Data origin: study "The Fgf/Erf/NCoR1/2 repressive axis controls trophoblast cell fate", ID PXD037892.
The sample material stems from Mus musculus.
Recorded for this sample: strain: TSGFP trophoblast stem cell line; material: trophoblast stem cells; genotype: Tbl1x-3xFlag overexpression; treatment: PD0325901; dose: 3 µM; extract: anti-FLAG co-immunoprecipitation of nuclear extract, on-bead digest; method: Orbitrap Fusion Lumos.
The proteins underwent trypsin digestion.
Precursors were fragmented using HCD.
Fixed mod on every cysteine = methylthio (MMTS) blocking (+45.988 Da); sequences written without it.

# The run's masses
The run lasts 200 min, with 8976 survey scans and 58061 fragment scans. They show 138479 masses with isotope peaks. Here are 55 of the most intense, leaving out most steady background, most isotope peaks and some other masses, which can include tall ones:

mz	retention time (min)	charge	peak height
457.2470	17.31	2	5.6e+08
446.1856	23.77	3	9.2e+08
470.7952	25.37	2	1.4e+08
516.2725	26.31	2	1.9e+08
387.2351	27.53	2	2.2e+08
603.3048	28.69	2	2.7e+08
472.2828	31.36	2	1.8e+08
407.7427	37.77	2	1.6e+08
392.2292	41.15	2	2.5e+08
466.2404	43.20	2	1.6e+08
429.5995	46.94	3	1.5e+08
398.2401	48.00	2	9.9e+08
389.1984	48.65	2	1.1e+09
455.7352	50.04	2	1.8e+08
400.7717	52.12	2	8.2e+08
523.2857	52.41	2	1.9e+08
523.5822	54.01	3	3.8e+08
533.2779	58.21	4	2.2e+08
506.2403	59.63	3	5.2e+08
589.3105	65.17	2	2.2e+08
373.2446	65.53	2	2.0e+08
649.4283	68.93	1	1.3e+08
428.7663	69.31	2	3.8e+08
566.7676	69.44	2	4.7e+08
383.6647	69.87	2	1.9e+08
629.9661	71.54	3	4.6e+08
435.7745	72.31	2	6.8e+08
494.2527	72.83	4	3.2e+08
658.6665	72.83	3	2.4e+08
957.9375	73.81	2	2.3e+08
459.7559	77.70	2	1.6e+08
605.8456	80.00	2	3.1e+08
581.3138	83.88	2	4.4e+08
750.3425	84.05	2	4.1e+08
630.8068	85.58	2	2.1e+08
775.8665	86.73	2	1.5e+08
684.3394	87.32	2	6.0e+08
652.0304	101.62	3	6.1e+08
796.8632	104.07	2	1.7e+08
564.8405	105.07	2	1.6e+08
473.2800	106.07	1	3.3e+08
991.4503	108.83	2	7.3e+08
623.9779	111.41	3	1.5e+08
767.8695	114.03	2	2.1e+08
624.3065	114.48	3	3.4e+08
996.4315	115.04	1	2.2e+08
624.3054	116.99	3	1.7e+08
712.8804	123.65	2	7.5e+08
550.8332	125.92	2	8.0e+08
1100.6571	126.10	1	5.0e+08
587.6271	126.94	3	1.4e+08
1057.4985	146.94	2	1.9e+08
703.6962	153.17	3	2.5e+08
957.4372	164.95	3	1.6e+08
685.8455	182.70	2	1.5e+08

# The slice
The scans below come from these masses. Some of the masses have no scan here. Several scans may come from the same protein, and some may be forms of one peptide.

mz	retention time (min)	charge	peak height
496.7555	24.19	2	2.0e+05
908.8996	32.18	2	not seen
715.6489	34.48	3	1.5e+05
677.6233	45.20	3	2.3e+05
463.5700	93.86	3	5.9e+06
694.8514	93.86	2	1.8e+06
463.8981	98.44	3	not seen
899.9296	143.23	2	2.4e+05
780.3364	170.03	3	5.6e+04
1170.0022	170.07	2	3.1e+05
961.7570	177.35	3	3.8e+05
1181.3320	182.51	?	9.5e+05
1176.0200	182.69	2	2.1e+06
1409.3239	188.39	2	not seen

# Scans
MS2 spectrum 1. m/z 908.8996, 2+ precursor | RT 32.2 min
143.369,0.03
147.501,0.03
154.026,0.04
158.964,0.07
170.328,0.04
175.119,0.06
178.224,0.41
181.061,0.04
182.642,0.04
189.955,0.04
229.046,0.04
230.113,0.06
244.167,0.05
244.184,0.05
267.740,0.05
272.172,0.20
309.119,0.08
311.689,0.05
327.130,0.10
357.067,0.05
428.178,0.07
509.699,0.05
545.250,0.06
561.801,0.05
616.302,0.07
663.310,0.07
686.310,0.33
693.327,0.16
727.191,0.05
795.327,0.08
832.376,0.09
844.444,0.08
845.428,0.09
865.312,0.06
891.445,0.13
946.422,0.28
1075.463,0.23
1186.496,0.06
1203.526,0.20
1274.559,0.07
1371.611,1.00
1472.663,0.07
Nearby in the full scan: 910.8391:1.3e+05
Possible identities:
- ESQTPAQENSESEQPR: 99%
Fragment assignments:
143.369,0.03 "unassigned"
147.501,0.03 "unassigned"
154.026,0.04 "unassigned"
158.964,0.07 "unassigned"
170.328,0.04 "unassigned"
175.119,0.06 "y1"
178.224,0.41 "unassigned"
181.061,0.04 "unassigned"
182.642,0.04 "unassigned"
189.955,0.04 "unassigned"
229.046,0.04 "unassigned"
230.113,0.06 "QT internal"
244.167,0.05 "unassigned"
244.184,0.05 "unassigned"
267.740,0.05 "unassigned"
272.172,0.20 "y2"
309.119,0.08 "unassigned"
311.689,0.05 "unassigned"
327.130,0.10 "b3-H2O"
357.067,0.05 "unassigned"
428.178,0.07 "b4-H2O"
509.699,0.05 "unassigned"
545.250,0.06 "unassigned"
561.801,0.05 "unassigned"
616.302,0.07 "y5"
663.310,0.07 "unassigned"
686.310,0.33 "y12++"
693.327,0.16 "unassigned"
727.191,0.05 "unassigned"
795.327,0.08 "unassigned"
832.376,0.09 "y7"
844.444,0.08 "unassigned"
845.428,0.09 "unassigned"
865.312,0.06 "unassigned"
891.445,0.13 "unassigned"
946.422,0.28 "y8"
1075.463,0.23 "y9"
1186.496,0.06 "y10-NH3"
1203.526,0.20 "y10"
1274.559,0.07 "y11"
1371.611,1.00 "y12"
1472.663,0.07 "y13"

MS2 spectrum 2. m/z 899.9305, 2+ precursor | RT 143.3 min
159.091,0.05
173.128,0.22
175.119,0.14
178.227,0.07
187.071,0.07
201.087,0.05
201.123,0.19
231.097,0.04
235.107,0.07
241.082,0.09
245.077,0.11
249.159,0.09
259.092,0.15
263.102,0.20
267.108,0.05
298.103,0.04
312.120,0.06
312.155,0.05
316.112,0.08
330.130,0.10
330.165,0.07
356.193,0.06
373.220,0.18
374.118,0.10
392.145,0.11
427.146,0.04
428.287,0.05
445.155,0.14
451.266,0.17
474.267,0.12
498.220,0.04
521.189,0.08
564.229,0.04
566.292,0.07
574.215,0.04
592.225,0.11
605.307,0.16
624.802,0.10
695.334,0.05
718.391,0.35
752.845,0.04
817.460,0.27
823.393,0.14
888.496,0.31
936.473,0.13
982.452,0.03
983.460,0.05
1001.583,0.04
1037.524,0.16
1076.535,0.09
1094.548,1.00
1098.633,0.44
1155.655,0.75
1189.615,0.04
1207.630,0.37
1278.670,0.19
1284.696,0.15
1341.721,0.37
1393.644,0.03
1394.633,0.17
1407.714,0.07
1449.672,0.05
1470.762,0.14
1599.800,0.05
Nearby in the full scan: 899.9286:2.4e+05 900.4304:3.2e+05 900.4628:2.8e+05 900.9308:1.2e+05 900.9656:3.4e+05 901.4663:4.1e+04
Possible identities:
- FDEEAIGTIQEDYLR: 99%
Fragment assignments:
159.091,0.05 "unassigned"
173.128,0.22 "unassigned"
175.119,0.14 "y1"
178.227,0.07 "unassigned"
187.071,0.07 "unassigned"
201.087,0.05 "unassigned"
201.123,0.19 "unassigned"
231.097,0.04 "unassigned"
235.107,0.07 "a2"
241.082,0.09 "unassigned"
245.077,0.11 "unassigned"
249.159,0.09 "unassigned"
259.092,0.15 "unassigned"
263.102,0.20 "b2"
267.108,0.05 "unassigned"
298.103,0.04 "unassigned"
312.120,0.06 "EEA-H2O internal"
312.155,0.05 "unassigned"
316.112,0.08 "unassigned"
330.130,0.10 "EEA internal"
330.165,0.07 "unassigned"
356.193,0.06 "unassigned"
373.220,0.18 "unassigned"
374.118,0.10 "DEE internal"
392.145,0.11 "b3"
427.146,0.04 "unassigned"
428.287,0.05 "unassigned"
445.155,0.14 "DEEA internal"
451.266,0.17 "y3"
474.267,0.12 "unassigned"
498.220,0.04 "unassigned"
521.189,0.08 "b4"
564.229,0.04 "a5"
566.292,0.07 "y4"
574.215,0.04 "b5-H2O"
592.225,0.11 "b5"
605.307,0.16 "unassigned"
624.802,0.10 "unassigned"
695.334,0.05 "y5"
718.391,0.35 "unassigned"
752.845,0.04 "unassigned"
817.460,0.27 "unassigned"
823.393,0.14 "y6"
888.496,0.31 "unassigned"
936.473,0.13 "y7"
982.452,0.03 "unassigned"
983.460,0.05 "unassigned"
1001.583,0.04 "unassigned"
1037.524,0.16 "y8"
1076.535,0.09 "y9-H2O"
1094.548,1.00 "y9"
1098.633,0.44 "unassigned"
1155.655,0.75 "unassigned"
1189.615,0.04 "y10-H2O"
1207.630,0.37 "y10"
1278.670,0.19 "y11"
1284.696,0.15 "unassigned"
1341.721,0.37 "unassigned"
1393.644,0.03 "unassigned"
1394.633,0.17 "unassigned"
1407.714,0.07 "y12"
1449.672,0.05 "unassigned"
1470.762,0.14 "unassigned"
1599.800,0.05 "unassigned"

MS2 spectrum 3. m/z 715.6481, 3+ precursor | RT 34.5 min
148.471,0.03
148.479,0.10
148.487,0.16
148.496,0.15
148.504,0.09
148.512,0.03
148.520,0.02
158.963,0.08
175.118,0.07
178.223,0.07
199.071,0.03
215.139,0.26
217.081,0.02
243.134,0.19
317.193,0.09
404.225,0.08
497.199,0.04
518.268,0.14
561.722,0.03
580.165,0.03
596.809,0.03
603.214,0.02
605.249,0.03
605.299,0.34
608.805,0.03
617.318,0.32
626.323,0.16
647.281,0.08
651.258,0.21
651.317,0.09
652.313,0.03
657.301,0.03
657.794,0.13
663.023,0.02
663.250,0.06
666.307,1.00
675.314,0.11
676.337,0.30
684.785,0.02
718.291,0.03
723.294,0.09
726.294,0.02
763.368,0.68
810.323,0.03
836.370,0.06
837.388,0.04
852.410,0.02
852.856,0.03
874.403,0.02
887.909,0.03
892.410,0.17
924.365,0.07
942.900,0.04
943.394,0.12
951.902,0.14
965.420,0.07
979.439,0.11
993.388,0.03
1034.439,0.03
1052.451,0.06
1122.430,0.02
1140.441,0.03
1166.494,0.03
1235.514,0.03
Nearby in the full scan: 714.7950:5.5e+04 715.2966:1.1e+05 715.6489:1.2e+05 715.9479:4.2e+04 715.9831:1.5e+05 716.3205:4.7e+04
Possible identities:
- LEPTHEEESNSESASNSAAR: 99%
Fragment assignments:
148.471,0.03 "unassigned"
148.479,0.10 "unassigned"
148.487,0.16 "unassigned"
148.496,0.15 "unassigned"
148.504,0.09 "unassigned"
148.512,0.03 "unassigned"
148.520,0.02 "unassigned"
158.963,0.08 "unassigned"
175.118,0.07 "y1"
178.223,0.07 "unassigned"
199.071,0.03 "ES-H2O internal"
215.139,0.26 "a2"
217.081,0.02 "ES internal"
243.134,0.19 "b2"
317.193,0.09 "y3"
404.225,0.08 "y4"
497.199,0.04 "THEE internal"
518.268,0.14 "y5"
561.722,0.03 "unassigned"
580.165,0.03 "unassigned"
596.809,0.03 "unassigned"
603.214,0.02 "unassigned"
605.249,0.03 "unassigned"
605.299,0.34 "y6"
608.805,0.03 "unassigned"
617.318,0.32 "unassigned"
626.323,0.16 "unassigned"
647.281,0.08 "unassigned"
651.258,0.21 "unassigned"
651.317,0.09 "unassigned"
652.313,0.03 "unassigned"
657.301,0.03 "unassigned"
657.794,0.13 "unassigned"
663.023,0.02 "unassigned"
663.250,0.06 "unassigned"
666.307,1.00 "unassigned"
675.314,0.11 "unassigned"
676.337,0.30 "y7"
684.785,0.02 "unassigned"
718.291,0.03 "unassigned"
723.294,0.09 "PTHEEE internal"
726.294,0.02 "b13-H2O++"
763.368,0.68 "y8"
810.323,0.03 "unassigned"
836.370,0.06 "b7"
837.388,0.04 "unassigned"
852.410,0.02 "unassigned"
852.856,0.03 "y16++"
874.403,0.02 "y9-H2O"
887.909,0.03 "unassigned"
892.410,0.17 "y9"
924.365,0.07 "unassigned"
942.900,0.04 "y18-H2O++"
943.394,0.12 "y18-NH3++"
951.902,0.14 "y18++"
965.420,0.07 "b8"
979.439,0.11 "y10"
993.388,0.03 "unassigned"
1034.439,0.03 "b9-H2O"
1052.451,0.06 "b9"
1122.430,0.02 "unassigned"
1140.441,0.03 "unassigned"
1166.494,0.03 "b10"
1235.514,0.03 "b11-H2O"

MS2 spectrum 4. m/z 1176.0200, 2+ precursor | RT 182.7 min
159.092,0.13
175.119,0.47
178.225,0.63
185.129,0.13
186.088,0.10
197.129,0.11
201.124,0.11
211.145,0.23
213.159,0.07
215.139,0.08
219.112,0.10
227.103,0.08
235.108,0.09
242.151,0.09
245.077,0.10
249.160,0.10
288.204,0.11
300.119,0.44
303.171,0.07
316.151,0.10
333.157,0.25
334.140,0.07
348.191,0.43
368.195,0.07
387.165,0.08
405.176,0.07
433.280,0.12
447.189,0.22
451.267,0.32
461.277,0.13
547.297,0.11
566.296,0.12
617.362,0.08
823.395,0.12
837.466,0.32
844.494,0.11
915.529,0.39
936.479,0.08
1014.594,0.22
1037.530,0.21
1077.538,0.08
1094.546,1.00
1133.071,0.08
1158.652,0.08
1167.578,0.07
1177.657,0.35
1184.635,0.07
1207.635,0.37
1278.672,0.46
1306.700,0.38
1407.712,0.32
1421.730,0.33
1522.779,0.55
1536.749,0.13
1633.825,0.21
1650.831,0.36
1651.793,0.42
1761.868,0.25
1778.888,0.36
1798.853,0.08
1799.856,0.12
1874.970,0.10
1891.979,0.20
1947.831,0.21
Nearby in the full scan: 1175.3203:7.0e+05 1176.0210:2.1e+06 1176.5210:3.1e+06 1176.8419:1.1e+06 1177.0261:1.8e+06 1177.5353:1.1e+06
Compared with scan 2, this peptide measures about 552.18 Da heavier. Recurring here: that scan's y4, y6, y7, y8, y9, y10, y11 and y12.
Possible identities:
- NAFACFDEEAIGTIQEDYLR: 99%
Fragment assignments:
159.092,0.13 "unassigned"
175.119,0.47 "y1"
178.225,0.63 "unassigned"
185.129,0.13 "unassigned"
186.088,0.10 "b2"
197.129,0.11 "unassigned"
201.124,0.11 "unassigned"
211.145,0.23 "unassigned"
213.159,0.07 "unassigned"
215.139,0.08 "unassigned"
219.112,0.10 "unassigned"
227.103,0.08 "unassigned"
235.108,0.09 "unassigned"
242.151,0.09 "AIG internal"
245.077,0.10 "unassigned"
249.160,0.10 "unassigned"
288.204,0.11 "y2"
300.119,0.44 "unassigned"
303.171,0.07 "unassigned"
316.151,0.10 "unassigned"
333.157,0.25 "b3"
334.140,0.07 "unassigned"
348.191,0.43 "unassigned"
368.195,0.07 "unassigned"
387.165,0.08 "b4-NH3"
405.176,0.07 "unassigned"
433.280,0.12 "unassigned"
447.189,0.22 "unassigned"
451.267,0.32 "y3"
461.277,0.13 "unassigned"
547.297,0.11 "unassigned"
566.296,0.12 "y4"
617.362,0.08 "unassigned"
823.395,0.12 "y6"
837.466,0.32 "unassigned"
844.494,0.11 "unassigned"
915.529,0.39 "unassigned"
936.479,0.08 "y7"
1014.594,0.22 "unassigned"
1037.530,0.21 "y8"
1077.538,0.08 "unassigned"
1094.546,1.00 "y9"
1133.071,0.08 "unassigned"
1158.652,0.08 "unassigned"
1167.578,0.07 "unassigned"
1177.657,0.35 "unassigned"
1184.635,0.07 "unassigned"
1207.635,0.37 "y10"
1278.672,0.46 "y11"
1306.700,0.38 "unassigned"
1407.712,0.32 "y12"
1421.730,0.33 "unassigned"
1522.779,0.55 "unassigned"
1536.749,0.13 "y13"
1633.825,0.21 "unassigned"
1650.831,0.36 "unassigned"
1651.793,0.42 "y14"
1761.868,0.25 "unassigned"
1778.888,0.36 "unassigned"
1798.853,0.08 "y15"
1799.856,0.12 "y15 13C"
1874.970,0.10 "unassigned"
1891.979,0.20 "unassigned"
1947.831,0.21 "y16"

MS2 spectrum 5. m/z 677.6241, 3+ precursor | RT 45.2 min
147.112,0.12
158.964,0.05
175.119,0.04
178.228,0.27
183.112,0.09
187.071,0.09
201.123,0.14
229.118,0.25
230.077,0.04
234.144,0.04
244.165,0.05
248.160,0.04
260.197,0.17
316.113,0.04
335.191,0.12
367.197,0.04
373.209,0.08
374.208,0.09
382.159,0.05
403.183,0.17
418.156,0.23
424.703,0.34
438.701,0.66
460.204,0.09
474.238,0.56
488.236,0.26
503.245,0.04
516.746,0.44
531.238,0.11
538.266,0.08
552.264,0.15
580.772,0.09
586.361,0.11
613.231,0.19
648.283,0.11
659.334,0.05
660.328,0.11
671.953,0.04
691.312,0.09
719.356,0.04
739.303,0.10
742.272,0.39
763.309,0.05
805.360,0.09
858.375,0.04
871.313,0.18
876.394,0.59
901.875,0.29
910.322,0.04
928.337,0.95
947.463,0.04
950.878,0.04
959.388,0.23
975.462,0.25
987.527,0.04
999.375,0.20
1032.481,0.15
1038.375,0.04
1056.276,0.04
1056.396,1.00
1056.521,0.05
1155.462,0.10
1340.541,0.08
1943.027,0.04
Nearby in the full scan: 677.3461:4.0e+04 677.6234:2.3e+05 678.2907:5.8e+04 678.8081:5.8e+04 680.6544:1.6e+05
Possible identities:
- LDSTHHGGAVGAGEECESTK: 99%
Fragment assignments:
147.112,0.12 "y1"
158.964,0.05 "unassigned"
175.119,0.04 "unassigned"
178.228,0.27 "unassigned"
183.112,0.09 "unassigned"
187.071,0.09 "GE internal"
201.123,0.14 "a2"
229.118,0.25 "b2"
230.077,0.04 "unassigned"
234.144,0.04 "unassigned"
244.165,0.05 "unassigned"
248.160,0.04 "y2"
260.197,0.17 "unassigned"
316.113,0.04 "GEE internal"
335.191,0.12 "y3"
367.197,0.04 "unassigned"
373.209,0.08 "unassigned"
374.208,0.09 "unassigned"
382.159,0.05 "unassigned"
403.183,0.17 "b8++"
418.156,0.23 "unassigned"
424.703,0.34 "unassigned"
438.701,0.66 "b9++"
460.204,0.09 "unassigned"
474.238,0.56 "unassigned"
488.236,0.26 "b10++"
503.245,0.04 "unassigned"
516.746,0.44 "b11++"
531.238,0.11 "unassigned"
538.266,0.08 "unassigned"
552.264,0.15 "b12++"
580.772,0.09 "b13++"
586.361,0.11 "unassigned"
613.231,0.19 "y5"
648.283,0.11 "unassigned"
659.334,0.05 "unassigned"
660.328,0.11 "unassigned"
671.953,0.04 "prec-NH3+++"
691.312,0.09 "b6"
719.356,0.04 "unassigned"
739.303,0.10 "y15++"
742.272,0.39 "y6"
763.309,0.05 "unassigned"
805.360,0.09 "b8"
858.375,0.04 "unassigned"
871.313,0.18 "y7"
876.394,0.59 "b9"
901.875,0.29 "y18++"
910.322,0.04 "y8-H2O"
928.337,0.95 "y8"
947.463,0.04 "a10"
950.878,0.04 "y19-NH3++"
959.388,0.23 "y19++"
975.462,0.25 "b10"
987.527,0.04 "unassigned"
999.375,0.20 "y9"
1032.481,0.15 "b11"
1038.375,0.04 "y10-H2O"
1056.276,0.04 "unassigned"
1056.396,1.00 "y10"
1056.521,0.05 "unassigned"
1155.462,0.10 "y11"
1340.541,0.08 "y14"
1943.027,0.04 "unassigned"

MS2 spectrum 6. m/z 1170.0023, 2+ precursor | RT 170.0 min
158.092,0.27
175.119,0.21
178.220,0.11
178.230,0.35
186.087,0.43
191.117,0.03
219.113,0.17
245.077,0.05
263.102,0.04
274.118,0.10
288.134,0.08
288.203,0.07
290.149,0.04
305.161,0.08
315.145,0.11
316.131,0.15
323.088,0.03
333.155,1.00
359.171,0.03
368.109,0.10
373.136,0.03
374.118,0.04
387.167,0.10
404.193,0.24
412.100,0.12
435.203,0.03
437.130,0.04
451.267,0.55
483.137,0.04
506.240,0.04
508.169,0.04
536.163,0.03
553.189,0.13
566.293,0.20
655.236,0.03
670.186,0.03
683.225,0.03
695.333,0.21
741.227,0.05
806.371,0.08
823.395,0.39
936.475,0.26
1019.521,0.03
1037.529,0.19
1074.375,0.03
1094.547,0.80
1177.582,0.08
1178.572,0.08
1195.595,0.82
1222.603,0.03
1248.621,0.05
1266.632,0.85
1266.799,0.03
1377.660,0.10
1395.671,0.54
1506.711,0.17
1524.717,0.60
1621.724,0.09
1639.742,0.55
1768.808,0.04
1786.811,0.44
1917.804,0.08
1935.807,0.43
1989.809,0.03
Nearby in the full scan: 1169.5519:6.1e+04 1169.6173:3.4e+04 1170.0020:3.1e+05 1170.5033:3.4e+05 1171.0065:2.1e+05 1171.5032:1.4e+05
Possible identities:
- NAFACFDEEATGTIQEDYLR: 99%
Fragment assignments:
158.092,0.27 "a2"
175.119,0.21 "y1"
178.220,0.11 "unassigned"
178.230,0.35 "unassigned"
186.087,0.43 "b2"
191.117,0.03 "AF-CO internal"
219.113,0.17 "AF internal"
245.077,0.05 "DE internal"
263.102,0.04 "FD internal"
274.118,0.10 "unassigned"
288.134,0.08 "unassigned"
288.203,0.07 "y2"
290.149,0.04 "AFA internal"
305.161,0.08 "a3"
315.145,0.11 "b3-H2O"
316.131,0.15 "b3-NH3"
323.088,0.03 "unassigned"
333.155,1.00 "b3"
359.171,0.03 "unassigned"
368.109,0.10 "FAC internal"
373.136,0.03 "QED internal"
374.118,0.04 "DEE internal"
387.167,0.10 "b4-NH3"
404.193,0.24 "b4"
412.100,0.12 "CFD internal"
435.203,0.03 "unassigned"
437.130,0.04 "unassigned"
451.267,0.55 "y3"
483.137,0.04 "ACFD internal"
506.240,0.04 "unassigned"
508.169,0.04 "unassigned"
536.163,0.03 "b5-NH3"
553.189,0.13 "b5"
566.293,0.20 "y4"
655.236,0.03 "unassigned"
670.186,0.03 "unassigned"
683.225,0.03 "b6-NH3"
695.333,0.21 "y5"
741.227,0.05 "unassigned"
806.371,0.08 "y6-NH3"
823.395,0.39 "y6"
936.475,0.26 "y7"
1019.521,0.03 "y8-H2O"
1037.529,0.19 "y8"
1074.375,0.03 "unassigned"
1094.547,0.80 "y9"
1177.582,0.08 "y10-H2O"
1178.572,0.08 "y10-NH3"
1195.595,0.82 "y10"
1222.603,0.03 "unassigned"
1248.621,0.05 "y11-H2O"
1266.632,0.85 "y11"
1266.799,0.03 "unassigned"
1377.660,0.10 "y12-H2O"
1395.671,0.54 "y12"
1506.711,0.17 "y13-H2O"
1524.717,0.60 "y13"
1621.724,0.09 "y14-H2O"
1639.742,0.55 "y14"
1768.808,0.04 "y15-H2O"
1786.811,0.44 "y15"
1917.804,0.08 "y16-H2O"
1935.807,0.43 "y16"
1989.809,0.03 "y17-NH3"

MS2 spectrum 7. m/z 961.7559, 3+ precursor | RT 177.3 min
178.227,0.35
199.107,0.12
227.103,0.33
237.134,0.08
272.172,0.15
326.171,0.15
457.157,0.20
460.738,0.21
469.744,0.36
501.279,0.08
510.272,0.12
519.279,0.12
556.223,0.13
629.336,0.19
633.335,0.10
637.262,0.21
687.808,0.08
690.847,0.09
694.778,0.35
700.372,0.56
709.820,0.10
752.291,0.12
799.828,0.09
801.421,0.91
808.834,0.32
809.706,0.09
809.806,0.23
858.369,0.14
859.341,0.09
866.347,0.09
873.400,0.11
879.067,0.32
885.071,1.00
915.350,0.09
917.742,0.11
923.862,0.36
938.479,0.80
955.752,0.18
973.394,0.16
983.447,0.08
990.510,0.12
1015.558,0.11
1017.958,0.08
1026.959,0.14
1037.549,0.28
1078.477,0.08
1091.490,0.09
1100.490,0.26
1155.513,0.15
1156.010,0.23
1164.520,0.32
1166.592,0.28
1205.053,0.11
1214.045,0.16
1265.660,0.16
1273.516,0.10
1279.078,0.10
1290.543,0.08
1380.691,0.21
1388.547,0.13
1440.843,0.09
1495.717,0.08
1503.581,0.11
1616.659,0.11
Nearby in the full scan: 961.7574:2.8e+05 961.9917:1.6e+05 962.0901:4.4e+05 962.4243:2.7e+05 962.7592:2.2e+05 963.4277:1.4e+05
Possible identities: unassigned

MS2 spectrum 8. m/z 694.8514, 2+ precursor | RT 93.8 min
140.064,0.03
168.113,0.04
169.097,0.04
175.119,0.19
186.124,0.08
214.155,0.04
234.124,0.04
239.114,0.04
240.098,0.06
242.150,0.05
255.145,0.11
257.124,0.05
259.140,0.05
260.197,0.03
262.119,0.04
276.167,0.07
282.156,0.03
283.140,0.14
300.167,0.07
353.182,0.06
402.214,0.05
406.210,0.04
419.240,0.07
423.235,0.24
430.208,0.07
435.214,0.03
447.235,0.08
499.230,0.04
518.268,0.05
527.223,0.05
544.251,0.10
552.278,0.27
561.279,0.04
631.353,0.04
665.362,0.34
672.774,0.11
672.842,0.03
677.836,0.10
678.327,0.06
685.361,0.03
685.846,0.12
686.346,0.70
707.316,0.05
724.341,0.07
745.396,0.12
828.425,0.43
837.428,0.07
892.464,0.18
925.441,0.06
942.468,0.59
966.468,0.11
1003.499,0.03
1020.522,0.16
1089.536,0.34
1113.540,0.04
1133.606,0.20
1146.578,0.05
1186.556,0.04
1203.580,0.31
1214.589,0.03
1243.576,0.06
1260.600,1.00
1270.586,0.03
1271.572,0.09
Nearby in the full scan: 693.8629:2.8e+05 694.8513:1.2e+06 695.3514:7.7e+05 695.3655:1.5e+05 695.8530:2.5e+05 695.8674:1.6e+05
Possible identities:
- KGNFNYIEFTR: 99%
Fragment assignments:
140.064,0.03 "unassigned"
168.113,0.04 "b2-H2O"
169.097,0.04 "b2-NH3"
175.119,0.19 "y1"
186.124,0.08 "b2"
214.155,0.04 "unassigned"
234.124,0.04 "NF-CO internal"
239.114,0.04 "unassigned"
240.098,0.06 "unassigned"
242.150,0.05 "unassigned"
255.145,0.11 "unassigned"
257.124,0.05 "unassigned"
259.140,0.05 "y2-NH3"
260.197,0.03 "unassigned"
262.119,0.04 "NF internal"
276.167,0.07 "y2"
282.156,0.03 "b3-H2O"
283.140,0.14 "b3-NH3"
300.167,0.07 "b3"
353.182,0.06 "unassigned"
402.214,0.05 "unassigned"
406.210,0.04 "y3-NH3"
419.240,0.07 "a4"
423.235,0.24 "y3"
430.208,0.07 "b4-NH3"
435.214,0.03 "unassigned"
447.235,0.08 "b4"
499.230,0.04 "unassigned"
518.268,0.05 "unassigned"
527.223,0.05 "unassigned"
544.251,0.10 "b5-NH3"
552.278,0.27 "y4"
561.279,0.04 "b5"
631.353,0.04 "unassigned"
665.362,0.34 "y5"
672.774,0.11 "unassigned"
672.842,0.03 "unassigned"
677.836,0.10 "unassigned"
678.327,0.06 "unassigned"
685.361,0.03 "unassigned"
685.846,0.12 "prec-H2O++"
686.346,0.70 "unassigned"
707.316,0.05 "b6-NH3"
724.341,0.07 "b6"
745.396,0.12 "unassigned"
828.425,0.43 "y6"
837.428,0.07 "b7"
892.464,0.18 "unassigned"
925.441,0.06 "y7-NH3"
942.468,0.59 "y7"
966.468,0.11 "b8"
1003.499,0.03 "unassigned"
1020.522,0.16 "unassigned"
1089.536,0.34 "y8"
1113.540,0.04 "b9"
1133.606,0.20 "unassigned"
1146.578,0.05 "unassigned"
1186.556,0.04 "y9-NH3"
1203.580,0.31 "y9"
1214.589,0.03 "b10"
1243.576,0.06 "y10-NH3"
1260.600,1.00 "y10"
1270.586,0.03 "unassigned"
1271.572,0.09 "unassigned"

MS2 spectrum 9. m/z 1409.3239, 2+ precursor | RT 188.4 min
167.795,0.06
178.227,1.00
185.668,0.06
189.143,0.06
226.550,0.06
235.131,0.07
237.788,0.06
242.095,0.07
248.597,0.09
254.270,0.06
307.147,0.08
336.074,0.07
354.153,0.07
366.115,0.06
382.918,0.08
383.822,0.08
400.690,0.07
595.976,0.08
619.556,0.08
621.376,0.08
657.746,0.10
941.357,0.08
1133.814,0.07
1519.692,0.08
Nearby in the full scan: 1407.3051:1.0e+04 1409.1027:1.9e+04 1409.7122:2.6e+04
Possible identities: no peptide assigned

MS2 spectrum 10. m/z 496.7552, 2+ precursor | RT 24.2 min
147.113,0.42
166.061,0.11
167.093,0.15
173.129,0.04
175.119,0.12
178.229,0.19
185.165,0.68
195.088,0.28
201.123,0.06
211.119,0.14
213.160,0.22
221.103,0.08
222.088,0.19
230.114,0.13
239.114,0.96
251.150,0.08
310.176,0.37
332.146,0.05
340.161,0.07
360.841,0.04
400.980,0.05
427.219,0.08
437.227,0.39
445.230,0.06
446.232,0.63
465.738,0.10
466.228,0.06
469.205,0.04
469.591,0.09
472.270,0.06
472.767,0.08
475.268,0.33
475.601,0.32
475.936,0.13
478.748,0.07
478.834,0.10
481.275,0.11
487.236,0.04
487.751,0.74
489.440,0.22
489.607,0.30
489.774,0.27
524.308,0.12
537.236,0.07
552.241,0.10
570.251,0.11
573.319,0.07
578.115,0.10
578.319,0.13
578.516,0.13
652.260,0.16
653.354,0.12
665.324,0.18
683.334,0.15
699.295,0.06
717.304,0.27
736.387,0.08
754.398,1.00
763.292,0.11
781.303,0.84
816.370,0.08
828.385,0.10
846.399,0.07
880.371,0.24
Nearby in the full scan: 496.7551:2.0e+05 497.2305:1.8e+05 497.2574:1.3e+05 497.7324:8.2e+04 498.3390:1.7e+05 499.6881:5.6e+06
Possible identities:
- THTETLYK: 99%
Fragment assignments:
147.113,0.42 "y1"
166.061,0.11 "unassigned"
167.093,0.15 "unassigned"
173.129,0.04 "unassigned"
175.119,0.12 "unassigned"
178.229,0.19 "unassigned"
185.165,0.68 "unassigned"
195.088,0.28 "unassigned"
201.123,0.06 "unassigned"
211.119,0.14 "a2"
213.160,0.22 "unassigned"
221.103,0.08 "b2-H2O"
222.088,0.19 "unassigned"
230.114,0.13 "unassigned"
239.114,0.96 "b2"
251.150,0.08 "unassigned"
310.176,0.37 "y2"
332.146,0.05 "TET internal"
340.161,0.07 "b3"
360.841,0.04 "unassigned"
400.980,0.05 "unassigned"
427.219,0.08 "unassigned"
437.227,0.39 "y7-H2O++"
445.230,0.06 "TETL internal"
446.232,0.63 "y7++"
465.738,0.10 "unassigned"
466.228,0.06 "unassigned"
469.205,0.04 "b4"
469.591,0.09 "unassigned"
472.270,0.06 "unassigned"
472.767,0.08 "unassigned"
475.268,0.33 "unassigned"
475.601,0.32 "unassigned"
475.936,0.13 "unassigned"
478.748,0.07 "unassigned"
478.834,0.10 "unassigned"
481.275,0.11 "unassigned"
487.236,0.04 "unassigned"
487.751,0.74 "prec-H2O++"
489.440,0.22 "unassigned"
489.607,0.30 "unassigned"
489.774,0.27 "unassigned"
524.308,0.12 "y4"
537.236,0.07 "unassigned"
552.241,0.10 "b5-H2O"
570.251,0.11 "b5"
573.319,0.07 "unassigned"
578.115,0.10 "unassigned"
578.319,0.13 "unassigned"
578.516,0.13 "unassigned"
652.260,0.16 "unassigned"
653.354,0.12 "y5"
665.324,0.18 "b6-H2O"
683.334,0.15 "b6"
699.295,0.06 "unassigned"
717.304,0.27 "unassigned"
736.387,0.08 "y6-H2O"
754.398,1.00 "y6"
763.292,0.11 "unassigned"
781.303,0.84 "unassigned"
816.370,0.08 "unassigned"
828.385,0.10 "b7-H2O"
846.399,0.07 "b7"
880.371,0.24 "unassigned"

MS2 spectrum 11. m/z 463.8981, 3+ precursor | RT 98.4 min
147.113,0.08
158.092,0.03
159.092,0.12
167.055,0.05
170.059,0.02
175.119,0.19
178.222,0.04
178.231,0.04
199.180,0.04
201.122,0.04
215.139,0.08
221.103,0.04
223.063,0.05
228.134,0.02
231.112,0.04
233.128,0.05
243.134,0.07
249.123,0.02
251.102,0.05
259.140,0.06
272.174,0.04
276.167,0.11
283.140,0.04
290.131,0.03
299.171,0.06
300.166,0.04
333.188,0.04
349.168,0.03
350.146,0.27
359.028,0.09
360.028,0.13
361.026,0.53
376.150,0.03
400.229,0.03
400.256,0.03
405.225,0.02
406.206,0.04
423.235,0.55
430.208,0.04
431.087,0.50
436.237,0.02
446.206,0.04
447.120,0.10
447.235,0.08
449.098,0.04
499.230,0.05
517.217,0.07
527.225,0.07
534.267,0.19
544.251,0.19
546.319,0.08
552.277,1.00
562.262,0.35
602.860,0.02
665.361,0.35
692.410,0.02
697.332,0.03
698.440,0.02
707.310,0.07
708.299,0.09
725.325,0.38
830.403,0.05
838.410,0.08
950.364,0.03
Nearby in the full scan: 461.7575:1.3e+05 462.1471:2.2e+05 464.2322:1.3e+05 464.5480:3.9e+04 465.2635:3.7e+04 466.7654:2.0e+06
Compared with scan 8, this peptide measures about 0.98 Da heavier. Recurring here: scan 8's b3, b4, y1, y2, y3, y4 and y5. Moved by the same mass: that scan's b5 to 562.262, b6 to 725.325, b7 to 838.410.
Possible identities:
- KGNFN(deam)YIEFTR: 99%
Fragment assignments:
147.113,0.08 "unassigned"
158.092,0.03 "y1-NH3"
159.092,0.12 "unassigned"
167.055,0.05 "unassigned"
170.059,0.02 "unassigned"
175.119,0.19 "y1"
178.222,0.04 "unassigned"
178.231,0.04 "unassigned"
199.180,0.04 "unassigned"
201.122,0.04 "unassigned"
215.139,0.08 "IE-CO internal"
221.103,0.04 "unassigned"
223.063,0.05 "unassigned"
228.134,0.02 "unassigned"
231.112,0.04 "FT-H2O internal"
233.128,0.05 "unassigned"
243.134,0.07 "IE internal"
249.123,0.02 "FT internal"
251.102,0.05 "unassigned"
259.140,0.06 "y2-NH3"
272.174,0.04 "a3"
276.167,0.11 "y2"
283.140,0.04 "b3-NH3"
290.131,0.03 "unassigned"
299.171,0.06 "unassigned"
300.166,0.04 "b3"
333.188,0.04 "y5++"
349.168,0.03 "unassigned"
350.146,0.27 "unassigned"
359.028,0.09 "unassigned"
360.028,0.13 "unassigned"
361.026,0.53 "unassigned"
376.150,0.03 "unassigned"
400.229,0.03 "unassigned"
400.256,0.03 "unassigned"
405.225,0.02 "y3-H2O"
406.206,0.04 "y3-NH3"
423.235,0.55 "y3"
430.208,0.04 "b4-NH3"
431.087,0.50 "unassigned"
436.237,0.02 "unassigned"
446.206,0.04 "unassigned"
447.120,0.10 "unassigned"
447.235,0.08 "b4"
449.098,0.04 "unassigned"
499.230,0.05 "unassigned"
517.217,0.07 "unassigned"
527.225,0.07 "unassigned"
534.267,0.19 "y4-H2O"
544.251,0.19 "b5-H2O"
546.319,0.08 "unassigned"
552.277,1.00 "y4"
562.262,0.35 "b5"
602.860,0.02 "unassigned"
665.361,0.35 "y5"
692.410,0.02 "unassigned"
697.332,0.03 "a6"
698.440,0.02 "unassigned"
707.310,0.07 "b6-H2O"
708.299,0.09 "b6-NH3"
725.325,0.38 "b6"
830.403,0.05 "unassigned"
838.410,0.08 "b7"
950.364,0.03 "unassigned"

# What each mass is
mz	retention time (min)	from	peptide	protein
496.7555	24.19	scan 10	THTETLYK	Ttf1
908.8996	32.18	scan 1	ESQTPAQENSESEQPR	Ttf1
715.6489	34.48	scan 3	LEPTHEEESNSESASNSAAR	Ttf1
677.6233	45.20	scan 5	LDSTHHGGAVGAGEECESTK	Ttf1
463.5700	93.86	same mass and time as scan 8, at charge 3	KGNFNYIEFTR	Myl12b
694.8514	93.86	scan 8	KGNFNYIEFTR	Myl12b
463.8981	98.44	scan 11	KGNFN(deam)YIEFTR	Myl12b
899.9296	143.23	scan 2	FDEEAIGTIQEDYLR	a variant or close relative of Myl12b
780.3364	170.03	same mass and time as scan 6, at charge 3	NAFACFDEEATGTIQEDYLR	Myl12b
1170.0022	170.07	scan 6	NAFACFDEEATGTIQEDYLR	Myl12b
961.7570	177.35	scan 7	unknown	-
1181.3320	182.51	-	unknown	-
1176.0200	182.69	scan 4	NAFACFDEEAIGTIQEDYLR	a variant or close relative of Myl12b
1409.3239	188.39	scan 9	unknown	-

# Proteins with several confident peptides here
- Scans 1, 3, 5 and 10: 4 peptides of Transcription termination factor 1 (Ttf1, Q62187). These scans cover residues 10-17, 128-143, 334-353 and 429-448 of its 859 residues.
- Scans 2, 4, 6, 8 and 11: 4 peptides of Myosin regulatory light chain 12B (Myl12b, Q3THE2) or of its close relatives.